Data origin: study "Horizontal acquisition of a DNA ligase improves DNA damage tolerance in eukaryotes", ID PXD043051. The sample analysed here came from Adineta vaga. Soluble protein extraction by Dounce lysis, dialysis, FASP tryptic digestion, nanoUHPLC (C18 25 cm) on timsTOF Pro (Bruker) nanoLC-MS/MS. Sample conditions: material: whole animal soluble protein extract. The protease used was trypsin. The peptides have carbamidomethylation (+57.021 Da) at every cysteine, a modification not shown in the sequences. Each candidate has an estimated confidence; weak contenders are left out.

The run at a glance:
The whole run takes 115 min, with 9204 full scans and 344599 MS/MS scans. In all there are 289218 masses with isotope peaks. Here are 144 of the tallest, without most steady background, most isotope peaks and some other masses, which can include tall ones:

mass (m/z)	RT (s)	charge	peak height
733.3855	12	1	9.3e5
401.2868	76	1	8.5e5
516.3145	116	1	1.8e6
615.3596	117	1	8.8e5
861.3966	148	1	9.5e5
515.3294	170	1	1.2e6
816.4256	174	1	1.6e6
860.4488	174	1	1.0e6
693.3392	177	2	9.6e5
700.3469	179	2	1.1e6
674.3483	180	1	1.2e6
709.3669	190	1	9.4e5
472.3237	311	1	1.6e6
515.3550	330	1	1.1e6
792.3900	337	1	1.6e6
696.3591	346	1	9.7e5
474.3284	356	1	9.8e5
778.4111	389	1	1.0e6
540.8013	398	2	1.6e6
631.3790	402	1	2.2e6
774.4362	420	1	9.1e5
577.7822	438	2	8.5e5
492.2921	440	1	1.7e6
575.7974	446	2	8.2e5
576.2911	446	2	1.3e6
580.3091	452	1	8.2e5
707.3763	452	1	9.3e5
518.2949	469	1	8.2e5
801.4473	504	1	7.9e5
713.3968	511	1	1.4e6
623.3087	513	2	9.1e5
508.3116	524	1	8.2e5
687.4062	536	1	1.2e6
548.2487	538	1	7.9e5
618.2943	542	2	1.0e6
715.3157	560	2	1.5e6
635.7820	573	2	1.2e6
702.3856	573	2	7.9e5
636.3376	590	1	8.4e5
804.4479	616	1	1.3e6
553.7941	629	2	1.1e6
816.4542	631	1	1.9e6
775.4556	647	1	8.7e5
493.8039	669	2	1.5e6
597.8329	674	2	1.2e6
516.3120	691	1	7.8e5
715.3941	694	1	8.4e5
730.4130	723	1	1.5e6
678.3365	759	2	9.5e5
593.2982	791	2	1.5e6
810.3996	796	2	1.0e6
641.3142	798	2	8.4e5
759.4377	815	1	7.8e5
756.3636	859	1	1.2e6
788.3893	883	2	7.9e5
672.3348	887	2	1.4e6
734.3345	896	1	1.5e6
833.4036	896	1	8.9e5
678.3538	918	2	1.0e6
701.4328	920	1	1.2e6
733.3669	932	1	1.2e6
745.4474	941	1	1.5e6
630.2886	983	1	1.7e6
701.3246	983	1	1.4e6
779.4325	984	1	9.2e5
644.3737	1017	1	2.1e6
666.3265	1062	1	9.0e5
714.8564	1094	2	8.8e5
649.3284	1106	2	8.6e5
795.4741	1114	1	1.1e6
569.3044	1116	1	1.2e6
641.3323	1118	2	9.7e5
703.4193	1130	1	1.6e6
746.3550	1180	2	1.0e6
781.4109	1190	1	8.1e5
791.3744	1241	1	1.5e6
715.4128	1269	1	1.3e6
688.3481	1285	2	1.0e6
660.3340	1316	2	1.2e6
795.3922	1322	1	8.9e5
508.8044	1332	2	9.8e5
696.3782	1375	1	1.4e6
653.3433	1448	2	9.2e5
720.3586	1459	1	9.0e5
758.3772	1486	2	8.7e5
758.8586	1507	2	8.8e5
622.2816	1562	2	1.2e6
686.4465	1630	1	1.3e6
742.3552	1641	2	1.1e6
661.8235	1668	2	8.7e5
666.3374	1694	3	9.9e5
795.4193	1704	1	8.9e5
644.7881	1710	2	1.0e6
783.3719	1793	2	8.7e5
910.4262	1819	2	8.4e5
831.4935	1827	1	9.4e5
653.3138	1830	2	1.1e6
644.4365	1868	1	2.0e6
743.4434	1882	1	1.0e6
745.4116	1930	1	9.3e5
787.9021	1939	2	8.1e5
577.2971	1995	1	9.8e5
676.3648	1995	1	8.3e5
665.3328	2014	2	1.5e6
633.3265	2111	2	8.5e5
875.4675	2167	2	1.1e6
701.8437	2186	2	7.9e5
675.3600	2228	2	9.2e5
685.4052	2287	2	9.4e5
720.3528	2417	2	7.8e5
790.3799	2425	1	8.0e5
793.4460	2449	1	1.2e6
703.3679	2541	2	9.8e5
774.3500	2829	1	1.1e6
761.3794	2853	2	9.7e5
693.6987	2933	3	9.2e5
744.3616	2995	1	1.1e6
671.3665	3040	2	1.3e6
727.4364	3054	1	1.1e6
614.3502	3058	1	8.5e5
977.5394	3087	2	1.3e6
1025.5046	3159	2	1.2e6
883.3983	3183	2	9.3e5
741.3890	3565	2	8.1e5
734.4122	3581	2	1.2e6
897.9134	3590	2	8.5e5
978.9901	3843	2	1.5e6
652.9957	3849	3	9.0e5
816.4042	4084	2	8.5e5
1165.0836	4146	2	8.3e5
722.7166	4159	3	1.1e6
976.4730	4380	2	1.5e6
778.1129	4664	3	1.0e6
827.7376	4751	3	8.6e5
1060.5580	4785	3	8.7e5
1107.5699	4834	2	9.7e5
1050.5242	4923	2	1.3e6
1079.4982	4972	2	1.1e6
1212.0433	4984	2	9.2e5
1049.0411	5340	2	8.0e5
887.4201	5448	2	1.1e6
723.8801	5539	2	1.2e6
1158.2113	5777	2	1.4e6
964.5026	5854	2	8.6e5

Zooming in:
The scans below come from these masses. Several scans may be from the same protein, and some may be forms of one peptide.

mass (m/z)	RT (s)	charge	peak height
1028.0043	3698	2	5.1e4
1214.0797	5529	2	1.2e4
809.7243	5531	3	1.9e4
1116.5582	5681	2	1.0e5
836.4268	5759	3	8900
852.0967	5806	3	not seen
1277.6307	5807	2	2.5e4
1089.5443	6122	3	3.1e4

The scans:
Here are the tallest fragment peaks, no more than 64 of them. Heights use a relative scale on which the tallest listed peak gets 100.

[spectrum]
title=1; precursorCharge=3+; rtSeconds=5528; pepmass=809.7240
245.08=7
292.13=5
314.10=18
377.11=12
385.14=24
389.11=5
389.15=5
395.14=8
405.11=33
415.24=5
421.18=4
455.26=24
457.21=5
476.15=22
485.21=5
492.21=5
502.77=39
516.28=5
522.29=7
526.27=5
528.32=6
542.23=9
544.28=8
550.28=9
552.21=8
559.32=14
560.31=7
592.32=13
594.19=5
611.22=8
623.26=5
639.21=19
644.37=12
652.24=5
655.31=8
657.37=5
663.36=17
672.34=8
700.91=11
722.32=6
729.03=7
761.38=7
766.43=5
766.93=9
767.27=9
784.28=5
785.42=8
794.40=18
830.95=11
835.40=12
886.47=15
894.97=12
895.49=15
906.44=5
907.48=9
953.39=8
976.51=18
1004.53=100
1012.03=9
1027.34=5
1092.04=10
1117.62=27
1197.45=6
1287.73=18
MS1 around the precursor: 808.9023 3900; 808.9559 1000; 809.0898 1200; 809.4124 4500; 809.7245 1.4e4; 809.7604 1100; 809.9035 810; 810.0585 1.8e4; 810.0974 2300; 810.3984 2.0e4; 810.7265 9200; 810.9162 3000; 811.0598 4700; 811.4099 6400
Matched peaks:
mz,ion
245.08,b2
292.13,int(YQ)
377.11,a3
389.15,int(QEM)
395.14,int(CAY)
405.11,b3
415.24,int(MLGL)
421.18,int(YQE)
455.26,y4
476.15,b4
492.21,int(AYQE)
502.77,y9²⁺
550.28,int(PLMAH)
552.21,int(YQEM)
559.32,y10²⁺
592.32,y5
611.22,a5
639.21,b5
644.37,y12²⁺
663.36,y6
700.91,y13²⁺
766.43,y14²⁺
767.27,b6
794.40,y7
830.95,y15²⁺
886.47,y16-NH3²⁺
894.97,y16²⁺
907.48,y8
976.51,y17²⁺
1004.53,y9
1012.03,y18²⁺
1027.34,b8
1092.04,y19²⁺
1117.62,y10
1197.45,b10
1287.73,y12
Rank 1: DECAYQEMLGLLPLMAHPNPK
Match confidence: 0.99
Source protein: Spermidine synthase (XAT740_LOCUS973, A0A813Q492, Adineta ricciae)

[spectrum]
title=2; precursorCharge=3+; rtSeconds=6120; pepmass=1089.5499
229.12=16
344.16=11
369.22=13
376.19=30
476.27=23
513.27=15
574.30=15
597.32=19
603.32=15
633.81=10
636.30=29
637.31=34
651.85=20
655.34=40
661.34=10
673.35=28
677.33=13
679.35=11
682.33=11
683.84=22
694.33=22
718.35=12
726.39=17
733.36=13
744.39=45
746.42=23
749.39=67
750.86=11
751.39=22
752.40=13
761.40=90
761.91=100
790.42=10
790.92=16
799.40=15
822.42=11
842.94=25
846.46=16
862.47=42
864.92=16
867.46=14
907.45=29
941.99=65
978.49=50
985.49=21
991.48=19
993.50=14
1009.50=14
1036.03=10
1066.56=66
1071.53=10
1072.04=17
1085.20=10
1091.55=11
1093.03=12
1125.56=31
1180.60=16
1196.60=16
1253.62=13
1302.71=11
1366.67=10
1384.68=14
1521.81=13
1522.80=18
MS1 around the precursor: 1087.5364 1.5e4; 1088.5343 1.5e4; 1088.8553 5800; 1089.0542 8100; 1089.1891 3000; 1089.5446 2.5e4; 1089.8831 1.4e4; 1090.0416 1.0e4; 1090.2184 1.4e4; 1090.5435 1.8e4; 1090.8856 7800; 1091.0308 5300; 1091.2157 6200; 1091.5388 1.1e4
Matched peaks:
mz,ion
229.12,b2
369.22,int(PTVA)
376.19,b3
476.27,y4
574.30,b5
603.32,int(PTVAYA)
636.30,y5
655.34,b6-H2O
673.35,b6
726.39,b7-H2O
744.39,b7
749.39,y6
752.40,y14-H2O²⁺
761.40,y14²⁺
761.91,y14²⁺+i
842.94,y15²⁺
862.47,y7
907.45,b8
941.99,y17²⁺
978.49,b9
1036.03,y19²⁺
1066.56,y9
1071.53,y20²⁺
1072.04,y20²⁺+i
1125.56,b10
1180.60,y22²⁺
1196.60,b11
1253.62,y23-NH3²⁺
1366.67,b13-H2O
1384.68,b13
1521.81,y14
1522.80,y14+i
Rank 1: DIFPTVAYAFASTPTYPSGTIGFLICSLEK
Match confidence: 0.99
Source protein: a variant or close relative of Spermidine synthase (XAT740_LOCUS973, A0A813Q492, Adineta ricciae)

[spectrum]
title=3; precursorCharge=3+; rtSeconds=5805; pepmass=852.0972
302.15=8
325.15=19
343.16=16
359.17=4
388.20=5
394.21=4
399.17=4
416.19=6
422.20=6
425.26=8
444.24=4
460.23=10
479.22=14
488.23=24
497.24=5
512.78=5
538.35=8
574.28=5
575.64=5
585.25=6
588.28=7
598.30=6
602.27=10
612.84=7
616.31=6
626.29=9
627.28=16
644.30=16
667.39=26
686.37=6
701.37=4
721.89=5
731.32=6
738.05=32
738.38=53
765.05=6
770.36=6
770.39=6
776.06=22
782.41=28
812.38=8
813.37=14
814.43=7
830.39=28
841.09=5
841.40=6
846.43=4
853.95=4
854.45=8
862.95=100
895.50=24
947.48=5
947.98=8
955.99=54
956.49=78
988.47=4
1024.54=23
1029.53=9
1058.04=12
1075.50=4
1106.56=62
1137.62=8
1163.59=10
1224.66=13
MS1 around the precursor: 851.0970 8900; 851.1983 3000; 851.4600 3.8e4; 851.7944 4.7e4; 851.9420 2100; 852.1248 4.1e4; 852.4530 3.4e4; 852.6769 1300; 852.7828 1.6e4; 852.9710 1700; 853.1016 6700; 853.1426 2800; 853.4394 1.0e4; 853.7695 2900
Matched peaks:
mz,ion
302.15,int(PGF)
325.15,b3-H2O
343.16,b3
416.19,int(NPGF)
422.20,b4-H2O
425.26,y3
479.22,b5-H2O
488.23,int(PGFW)
497.24,b5
512.78,y8²⁺
588.28,int(PGQAFS)
612.84,y10²⁺
616.31,a6
626.29,b6-H2O
627.28,b6-NH3
644.30,b6
667.39,y5
686.37,y11²⁺
721.89,y12²⁺
738.05,y19³⁺
738.38,y19³⁺+i
776.06,y20³⁺
782.41,y6
812.38,b7-H2O
814.43,y14²⁺
830.39,b7
846.43,precursor-NH3³⁺
853.95,y15-H2O²⁺
854.45,y15-NH3²⁺
862.95,y15²⁺
895.50,y7
947.48,y16-NH3²⁺
947.98,y16-NH3²⁺+i
955.99,y16²⁺
956.49,y16²⁺+i
1024.54,y8
1029.53,y17²⁺
1058.04,y18²⁺
1106.56,y19²⁺
1137.62,y9
1163.59,y20²⁺
1224.66,y10
Rank 1: EVNPGFWPGQAFSLEIDE[Methyl]VLHR
Match confidence: 0.60
Close rivals: EVNPGFWPGQAFSLEIDEVLHR[Methyl] 0.05; something else 0.35
Same sequence; the site is what is uncertain.
Source protein: a variant or close relative of Spermidine synthase (XAT740_LOCUS973, A0A813Q492, Adineta ricciae), if the peptide is right

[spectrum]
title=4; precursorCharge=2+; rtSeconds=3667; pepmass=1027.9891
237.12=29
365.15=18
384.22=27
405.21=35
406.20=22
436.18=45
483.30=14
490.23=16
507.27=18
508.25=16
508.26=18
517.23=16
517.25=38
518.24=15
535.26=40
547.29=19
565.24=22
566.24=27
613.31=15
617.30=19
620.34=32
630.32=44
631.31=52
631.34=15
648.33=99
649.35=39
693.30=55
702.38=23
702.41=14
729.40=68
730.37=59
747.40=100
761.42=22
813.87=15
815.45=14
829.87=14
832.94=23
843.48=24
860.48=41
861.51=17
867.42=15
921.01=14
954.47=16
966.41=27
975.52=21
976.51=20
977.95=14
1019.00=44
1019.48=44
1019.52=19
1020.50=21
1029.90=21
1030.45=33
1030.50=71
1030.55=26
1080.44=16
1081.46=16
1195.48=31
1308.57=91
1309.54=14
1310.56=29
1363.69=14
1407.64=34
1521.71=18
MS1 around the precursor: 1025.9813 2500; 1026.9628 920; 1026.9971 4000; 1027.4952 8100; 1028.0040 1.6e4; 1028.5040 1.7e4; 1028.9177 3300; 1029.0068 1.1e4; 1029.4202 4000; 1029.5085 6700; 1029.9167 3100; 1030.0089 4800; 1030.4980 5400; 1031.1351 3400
Matched peaks:
mz,ion
237.12,a2
384.22,int(GNVL)
405.21,y3
436.18,b4
517.25,b5-H2O
535.26,b5
565.24,y4
620.34,a6
630.32,b6-H2O
631.31,b6-NH3
648.33,b6
693.30,y5
729.40,b7-H2O
730.37,b7-NH3
747.40,b7
860.48,b8
867.42,y14²⁺
966.41,y7
975.52,b9
1019.48,precursor-NH3²⁺
1195.48,y9
1308.57,y10
1407.64,y11
Rank 1: TYGNVLVLDNCIQCTER
Match confidence: 0.99
Source protein: Spermidine synthase (XAT740_LOCUS973, A0A813Q492, Adineta ricciae)

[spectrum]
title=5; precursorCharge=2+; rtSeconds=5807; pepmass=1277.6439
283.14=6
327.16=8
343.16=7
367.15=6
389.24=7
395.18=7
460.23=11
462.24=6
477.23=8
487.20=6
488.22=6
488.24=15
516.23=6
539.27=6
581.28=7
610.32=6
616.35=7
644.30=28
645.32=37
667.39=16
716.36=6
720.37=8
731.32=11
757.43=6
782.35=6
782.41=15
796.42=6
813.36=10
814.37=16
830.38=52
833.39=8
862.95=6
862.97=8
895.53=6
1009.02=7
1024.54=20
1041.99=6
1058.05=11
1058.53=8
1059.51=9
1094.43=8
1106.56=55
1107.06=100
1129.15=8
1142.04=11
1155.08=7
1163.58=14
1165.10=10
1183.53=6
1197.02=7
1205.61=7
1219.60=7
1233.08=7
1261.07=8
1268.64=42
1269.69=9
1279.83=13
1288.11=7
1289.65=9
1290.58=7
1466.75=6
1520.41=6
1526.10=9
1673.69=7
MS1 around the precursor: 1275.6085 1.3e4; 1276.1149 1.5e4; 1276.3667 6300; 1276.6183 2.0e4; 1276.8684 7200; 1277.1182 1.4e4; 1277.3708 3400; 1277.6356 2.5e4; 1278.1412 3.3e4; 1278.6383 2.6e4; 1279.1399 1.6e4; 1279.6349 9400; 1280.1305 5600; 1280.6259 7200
Matched peaks:
mz,ion
283.14,int(PGQ)
343.16,b3
644.30,b6
667.39,y5
782.41,y6
813.36,b7-NH3
830.38,b7
862.95,y15²⁺
1024.54,y8
1058.05,y18²⁺
1106.56,y19²⁺
1107.06,y19²⁺+i
1155.08,y20-NH3²⁺
1163.58,y20²⁺
1183.53,b11
1268.64,precursor-H2O²⁺
Rank 1: EVNPGFWPGQAFSLEIDE[Methyl]VLHR
Match confidence: 0.35
Close rivals: something else 0.65
Source protein: a variant or close relative of Spermidine synthase (XAT740_LOCUS973, A0A813Q492, Adineta ricciae), if the peptide is right

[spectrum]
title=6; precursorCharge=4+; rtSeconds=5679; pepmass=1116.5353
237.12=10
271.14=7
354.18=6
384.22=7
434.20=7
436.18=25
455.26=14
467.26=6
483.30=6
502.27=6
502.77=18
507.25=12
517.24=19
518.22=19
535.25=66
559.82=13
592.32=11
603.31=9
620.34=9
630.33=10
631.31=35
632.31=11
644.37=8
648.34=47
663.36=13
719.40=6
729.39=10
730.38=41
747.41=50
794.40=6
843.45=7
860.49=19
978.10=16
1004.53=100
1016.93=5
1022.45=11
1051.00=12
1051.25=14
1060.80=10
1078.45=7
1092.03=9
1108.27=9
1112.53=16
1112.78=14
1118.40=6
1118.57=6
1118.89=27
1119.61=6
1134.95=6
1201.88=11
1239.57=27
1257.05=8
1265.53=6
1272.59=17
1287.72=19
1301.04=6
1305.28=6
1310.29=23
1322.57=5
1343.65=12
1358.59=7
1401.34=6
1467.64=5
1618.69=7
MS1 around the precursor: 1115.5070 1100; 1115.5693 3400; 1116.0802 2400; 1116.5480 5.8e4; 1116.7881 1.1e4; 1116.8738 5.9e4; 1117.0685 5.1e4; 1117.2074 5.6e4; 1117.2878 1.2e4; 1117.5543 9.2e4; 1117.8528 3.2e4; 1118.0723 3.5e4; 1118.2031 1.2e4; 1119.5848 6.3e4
Against scan 1, this peptide measures about 2035.96 Da heavier. The peaks in common include that scan's y4, y5, y6, y7, y9, y9²⁺, y12 and y12²⁺.
Matched peaks:
mz,ion
237.12,a2
271.14,int(GNV)
434.20,int(YGNV)
436.18,b4
455.26,y4
502.77,y9²⁺
507.25,a5
517.24,b5-H2O
518.22,b5-NH3
535.25,b5
592.32,y5
630.33,b6-H2O
631.31,b6-NH3
644.37,y12²⁺
648.34,b6
663.36,y6
729.39,b7-H2O
730.38,b7-NH3
747.41,b7
794.40,y7
843.45,b8-NH3
860.49,b8
1004.53,y9
1201.88,y30³⁺
1239.57,y31³⁺
1272.59,y32³⁺
1287.72,y12
1310.29,y33³⁺
Rank 1: TYGNVLVLDNCIQCTERDECAYQEMLGLLPLMAHPNPK
Match confidence: 0.90
Source protein: Spermidine synthase (XAT740_LOCUS973, A0A813Q492, Adineta ricciae)

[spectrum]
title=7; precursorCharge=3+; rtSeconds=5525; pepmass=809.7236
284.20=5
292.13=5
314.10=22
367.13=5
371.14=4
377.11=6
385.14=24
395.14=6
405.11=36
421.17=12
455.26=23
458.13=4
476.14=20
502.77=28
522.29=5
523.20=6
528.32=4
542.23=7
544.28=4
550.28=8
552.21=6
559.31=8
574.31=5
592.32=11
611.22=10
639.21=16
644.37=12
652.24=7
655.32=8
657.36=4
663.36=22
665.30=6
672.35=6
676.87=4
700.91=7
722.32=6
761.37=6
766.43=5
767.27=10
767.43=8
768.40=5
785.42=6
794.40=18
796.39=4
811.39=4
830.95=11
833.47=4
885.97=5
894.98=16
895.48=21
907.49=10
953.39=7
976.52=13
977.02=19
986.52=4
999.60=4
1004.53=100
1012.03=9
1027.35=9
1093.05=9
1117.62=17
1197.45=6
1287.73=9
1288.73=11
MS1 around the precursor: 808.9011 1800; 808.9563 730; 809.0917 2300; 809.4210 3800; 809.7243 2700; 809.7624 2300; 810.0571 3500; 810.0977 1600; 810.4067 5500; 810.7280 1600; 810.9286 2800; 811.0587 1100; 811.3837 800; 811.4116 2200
The same precursor as scan 1 and at about the same time. Shared peaks include that scan's y12, y12²⁺, y13²⁺, y14²⁺, y15²⁺, y16²⁺, y17²⁺ and y18²⁺.
Matched peaks:
mz,ion
284.20,int(LGL)
292.13,int(YQ)
377.11,a3
395.14,int(CAY)
405.11,b3
421.17,int(YQE)
455.26,y4
458.13,b4-H2O
476.14,b4
502.77,y9²⁺
523.20,int(CAYQ)
550.28,int(PLMAH)
552.21,int(YQEM)
559.31,y10²⁺
592.32,y5
611.22,a5
639.21,b5
644.37,y12²⁺
663.36,y6
700.91,y13²⁺
766.43,y14²⁺
767.27,b6
794.40,y7
830.95,y15²⁺
885.97,y16-H2O²⁺
894.98,y16²⁺
895.48,y16²⁺+i
907.49,y8
976.52,y17²⁺
977.02,y17²⁺+i
1004.53,y9
1012.03,y18²⁺
1027.35,b8
1117.62,y10
1197.45,b10
1287.73,y12
1288.73,y12+i
Rank 1: DECAYQEMLGLLPLMAHPNPK
Match confidence: 0.99
Source protein: Spermidine synthase (XAT740_LOCUS973, A0A813Q492, Adineta ricciae)

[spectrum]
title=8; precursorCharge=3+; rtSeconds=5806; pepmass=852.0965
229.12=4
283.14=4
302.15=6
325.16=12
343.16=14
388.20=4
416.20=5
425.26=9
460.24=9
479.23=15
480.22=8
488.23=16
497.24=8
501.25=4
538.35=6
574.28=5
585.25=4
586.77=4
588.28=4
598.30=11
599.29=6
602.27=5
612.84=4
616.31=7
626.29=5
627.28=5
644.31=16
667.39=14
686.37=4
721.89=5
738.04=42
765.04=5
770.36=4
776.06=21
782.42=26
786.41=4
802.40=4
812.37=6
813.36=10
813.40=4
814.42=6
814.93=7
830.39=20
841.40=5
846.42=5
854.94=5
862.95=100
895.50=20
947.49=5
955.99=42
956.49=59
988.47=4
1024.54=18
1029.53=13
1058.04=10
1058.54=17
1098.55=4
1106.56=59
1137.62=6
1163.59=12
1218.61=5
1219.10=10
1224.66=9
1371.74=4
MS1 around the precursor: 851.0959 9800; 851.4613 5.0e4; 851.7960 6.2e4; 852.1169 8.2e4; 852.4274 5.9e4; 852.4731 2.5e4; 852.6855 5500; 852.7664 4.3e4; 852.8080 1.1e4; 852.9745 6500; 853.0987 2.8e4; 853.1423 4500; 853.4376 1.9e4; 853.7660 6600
Matched peaks:
mz,ion
229.12,b2
283.14,int(PGQ)
302.15,int(PGF)
325.16,b3-H2O
343.16,b3
416.20,int(NPGF)
425.26,y3
479.23,b5-H2O
488.23,int(PGFW)
497.24,b5
501.25,int(PGQAF)
588.28,int(PGQAFS)
612.84,y10²⁺
616.31,a6
626.29,b6-H2O
627.28,b6-NH3
644.31,b6
667.39,y5
686.37,y11²⁺
721.89,y12²⁺
738.04,y19³⁺
776.06,y20³⁺
782.42,y6
812.37,b7-H2O
813.36,b7-NH3
814.42,y14²⁺
814.93,y14²⁺+i
830.39,b7
846.42,precursor-NH3³⁺
862.95,y15²⁺
895.50,y7
947.49,y16-NH3²⁺
955.99,y16²⁺
956.49,y16²⁺+i
1024.54,y8
1029.53,y17²⁺
1058.04,y18²⁺
1058.54,y18²⁺+i
1106.56,y19²⁺
1137.62,y9
1163.59,y20²⁺
1224.66,y10
1371.74,y11
Rank 1: EVNPGFWPGQAFSLEIDE[Methyl]VLHR
Match confidence: 0.50
Close rivals: something else 0.50
Source protein: a variant or close relative of Spermidine synthase (XAT740_LOCUS973, A0A813Q492, Adineta ricciae), if the peptide is right

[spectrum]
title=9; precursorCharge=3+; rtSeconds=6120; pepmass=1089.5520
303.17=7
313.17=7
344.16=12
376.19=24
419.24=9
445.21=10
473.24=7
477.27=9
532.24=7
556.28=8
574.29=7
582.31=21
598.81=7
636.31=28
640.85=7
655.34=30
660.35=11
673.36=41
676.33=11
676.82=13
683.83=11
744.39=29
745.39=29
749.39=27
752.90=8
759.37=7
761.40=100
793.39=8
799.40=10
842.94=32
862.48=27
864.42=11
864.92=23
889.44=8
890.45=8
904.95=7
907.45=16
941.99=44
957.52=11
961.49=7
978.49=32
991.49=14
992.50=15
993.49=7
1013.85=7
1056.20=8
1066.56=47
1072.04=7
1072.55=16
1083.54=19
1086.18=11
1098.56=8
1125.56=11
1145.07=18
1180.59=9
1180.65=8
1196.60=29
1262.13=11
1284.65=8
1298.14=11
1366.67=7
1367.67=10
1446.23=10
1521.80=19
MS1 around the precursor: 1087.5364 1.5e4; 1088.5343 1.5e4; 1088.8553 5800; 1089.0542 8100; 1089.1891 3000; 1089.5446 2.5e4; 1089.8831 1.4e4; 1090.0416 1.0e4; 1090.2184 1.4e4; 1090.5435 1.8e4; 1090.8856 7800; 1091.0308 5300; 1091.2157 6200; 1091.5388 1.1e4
The same precursor as scan 2 and at about the same time. Recurring here: scan 2's y6, y7, y9, y14, y14²⁺, y15²⁺, y17²⁺ and y22²⁺.
Matched peaks:
mz,ion
376.19,b3
473.24,b4
556.28,b5-H2O
574.29,b5
636.31,y5
640.85,y11²⁺
655.34,b6-H2O
660.35,y12-H2O²⁺
673.36,b6
744.39,b7
749.39,y6
752.90,y14-NH3²⁺
761.40,y14²⁺
842.94,y15²⁺
862.48,y7
889.44,b8-H2O
890.45,b8-H2O+i
907.45,b8
941.99,y17²⁺
978.49,b9
992.50,y18²⁺
1066.56,y9
1083.54,precursor-H2O³⁺
1125.56,b10
1145.07,y21²⁺
1180.59,y22²⁺
1196.60,b11
1262.13,y23²⁺
1366.67,b13-H2O
1367.67,b13-H2O+i
1446.23,y27²⁺
1521.80,y14
Rank 1: DIFPTVAYAFASTPTYPSGTIGFLICSLEK
Match confidence: 0.99
Source protein: a variant or close relative of Spermidine synthase (XAT740_LOCUS973, A0A813Q492, Adineta ricciae)

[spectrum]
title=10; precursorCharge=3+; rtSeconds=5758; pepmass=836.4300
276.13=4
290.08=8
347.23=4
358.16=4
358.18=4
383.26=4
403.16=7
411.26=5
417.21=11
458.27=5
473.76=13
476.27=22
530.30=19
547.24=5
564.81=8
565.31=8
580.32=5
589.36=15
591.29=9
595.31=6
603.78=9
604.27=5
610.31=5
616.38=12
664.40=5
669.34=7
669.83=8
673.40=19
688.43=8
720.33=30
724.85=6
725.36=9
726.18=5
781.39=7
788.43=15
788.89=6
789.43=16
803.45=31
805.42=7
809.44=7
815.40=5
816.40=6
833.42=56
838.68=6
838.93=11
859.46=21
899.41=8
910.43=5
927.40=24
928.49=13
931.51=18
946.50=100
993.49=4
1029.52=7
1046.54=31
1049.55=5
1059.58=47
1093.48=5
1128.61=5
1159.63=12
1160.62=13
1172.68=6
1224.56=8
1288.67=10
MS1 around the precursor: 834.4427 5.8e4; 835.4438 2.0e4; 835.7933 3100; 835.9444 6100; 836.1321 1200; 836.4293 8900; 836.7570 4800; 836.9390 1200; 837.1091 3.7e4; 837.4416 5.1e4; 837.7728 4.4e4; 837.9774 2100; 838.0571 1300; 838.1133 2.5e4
Matched peaks: nothing assigned
Rank 1: not identified

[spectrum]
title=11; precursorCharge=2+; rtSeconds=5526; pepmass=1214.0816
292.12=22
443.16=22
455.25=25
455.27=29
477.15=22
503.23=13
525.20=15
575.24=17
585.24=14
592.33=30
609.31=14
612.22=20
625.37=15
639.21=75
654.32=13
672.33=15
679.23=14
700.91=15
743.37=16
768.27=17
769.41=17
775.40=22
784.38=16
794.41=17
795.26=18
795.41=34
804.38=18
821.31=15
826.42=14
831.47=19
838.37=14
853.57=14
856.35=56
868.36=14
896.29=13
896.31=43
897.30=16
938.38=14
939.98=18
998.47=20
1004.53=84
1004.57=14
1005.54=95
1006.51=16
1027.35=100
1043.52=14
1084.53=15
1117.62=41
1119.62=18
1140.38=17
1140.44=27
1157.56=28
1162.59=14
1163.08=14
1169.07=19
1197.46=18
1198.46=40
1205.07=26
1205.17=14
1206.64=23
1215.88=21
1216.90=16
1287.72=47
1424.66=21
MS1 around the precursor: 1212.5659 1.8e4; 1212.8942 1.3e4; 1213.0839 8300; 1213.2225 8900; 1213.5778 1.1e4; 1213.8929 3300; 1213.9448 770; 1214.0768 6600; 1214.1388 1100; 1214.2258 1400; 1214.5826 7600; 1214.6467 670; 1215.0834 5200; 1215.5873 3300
Same neutral mass as scan 7, at another charge and at about the same time. The peaks in common include scan 7's b10, y4, y5, y7, y9, y10, y12 and y13²⁺.
Matched peaks:
mz,ion
455.25,y4
455.27,int(LPLM)
592.33,y5
639.21,b5
700.91,y13²⁺
794.41,y7
896.31,b7
1004.53,y9
1005.54,y9+i
1027.35,b8
1117.62,y10
1140.44,b9
1197.46,b10
1205.07,precursor-H2O²⁺
1287.72,y12
Rank 1: DECAYQEMLGLLPLMAHPNPK
Match confidence: 0.99
Source protein: Spermidine synthase (XAT740_LOCUS973, A0A813Q492, Adineta ricciae)

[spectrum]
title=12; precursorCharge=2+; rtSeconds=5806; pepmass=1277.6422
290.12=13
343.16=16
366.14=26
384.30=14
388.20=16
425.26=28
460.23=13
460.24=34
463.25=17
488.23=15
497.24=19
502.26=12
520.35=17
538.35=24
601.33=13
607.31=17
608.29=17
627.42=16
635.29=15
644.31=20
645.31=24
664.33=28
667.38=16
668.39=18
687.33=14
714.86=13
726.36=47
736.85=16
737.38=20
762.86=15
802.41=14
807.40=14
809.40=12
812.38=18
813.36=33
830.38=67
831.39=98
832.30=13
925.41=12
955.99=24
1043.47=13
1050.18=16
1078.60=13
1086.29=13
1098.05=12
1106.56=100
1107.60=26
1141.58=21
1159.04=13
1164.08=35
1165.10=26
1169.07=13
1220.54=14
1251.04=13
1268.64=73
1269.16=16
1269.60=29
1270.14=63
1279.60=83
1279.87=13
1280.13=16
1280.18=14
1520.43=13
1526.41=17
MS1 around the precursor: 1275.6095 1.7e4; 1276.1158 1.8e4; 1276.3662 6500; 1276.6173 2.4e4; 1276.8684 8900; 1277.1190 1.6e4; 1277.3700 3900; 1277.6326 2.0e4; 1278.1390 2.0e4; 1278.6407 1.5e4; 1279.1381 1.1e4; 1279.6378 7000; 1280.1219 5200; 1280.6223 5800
Matched peaks: nothing assigned
Rank 1: no peptide assigned

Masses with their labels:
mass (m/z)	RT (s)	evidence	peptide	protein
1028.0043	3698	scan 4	TYGNVLVLDNCIQCTER	Spermidine synthase (A0A813Q492)
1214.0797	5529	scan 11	DECAYQEMLGLLPLMAHPNPK	Spermidine synthase (A0A813Q492)
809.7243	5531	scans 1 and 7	DECAYQEMLGLLPLMAHPNPK	Spermidine synthase (A0A813Q492)
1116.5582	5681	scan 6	TYGNVLVLDNCIQCTERDECAYQEMLGLLPLMAHPNPK	Spermidine synthase (A0A813Q492)
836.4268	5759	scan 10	unknown	-
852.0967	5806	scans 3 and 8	EVNPGFWPGQAFSLEIDE[Methyl]VLHR (uncertain)	a variant or close relative of Spermidine synthase (A0A813Q492), if the peptide is right
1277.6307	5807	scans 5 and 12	EVNPGFWPGQAFSLEIDE[Methyl]VLHR (only a guess)	a variant or close relative of Spermidine synthase (A0A813Q492), if the peptide is right
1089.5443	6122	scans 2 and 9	DIFPTVAYAFASTPTYPSGTIGFLICSLEK	a variant or close relative of Spermidine synthase (A0A813Q492)

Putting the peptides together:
- Scans 1, 2, 4, 6, 7, 9 and 11: 4 peptides of Spermidine synthase (XAT740_LOCUS973, A0A813Q492, Adineta ricciae) or of its close relatives. Scans 3, 5 and 8 may belong here too.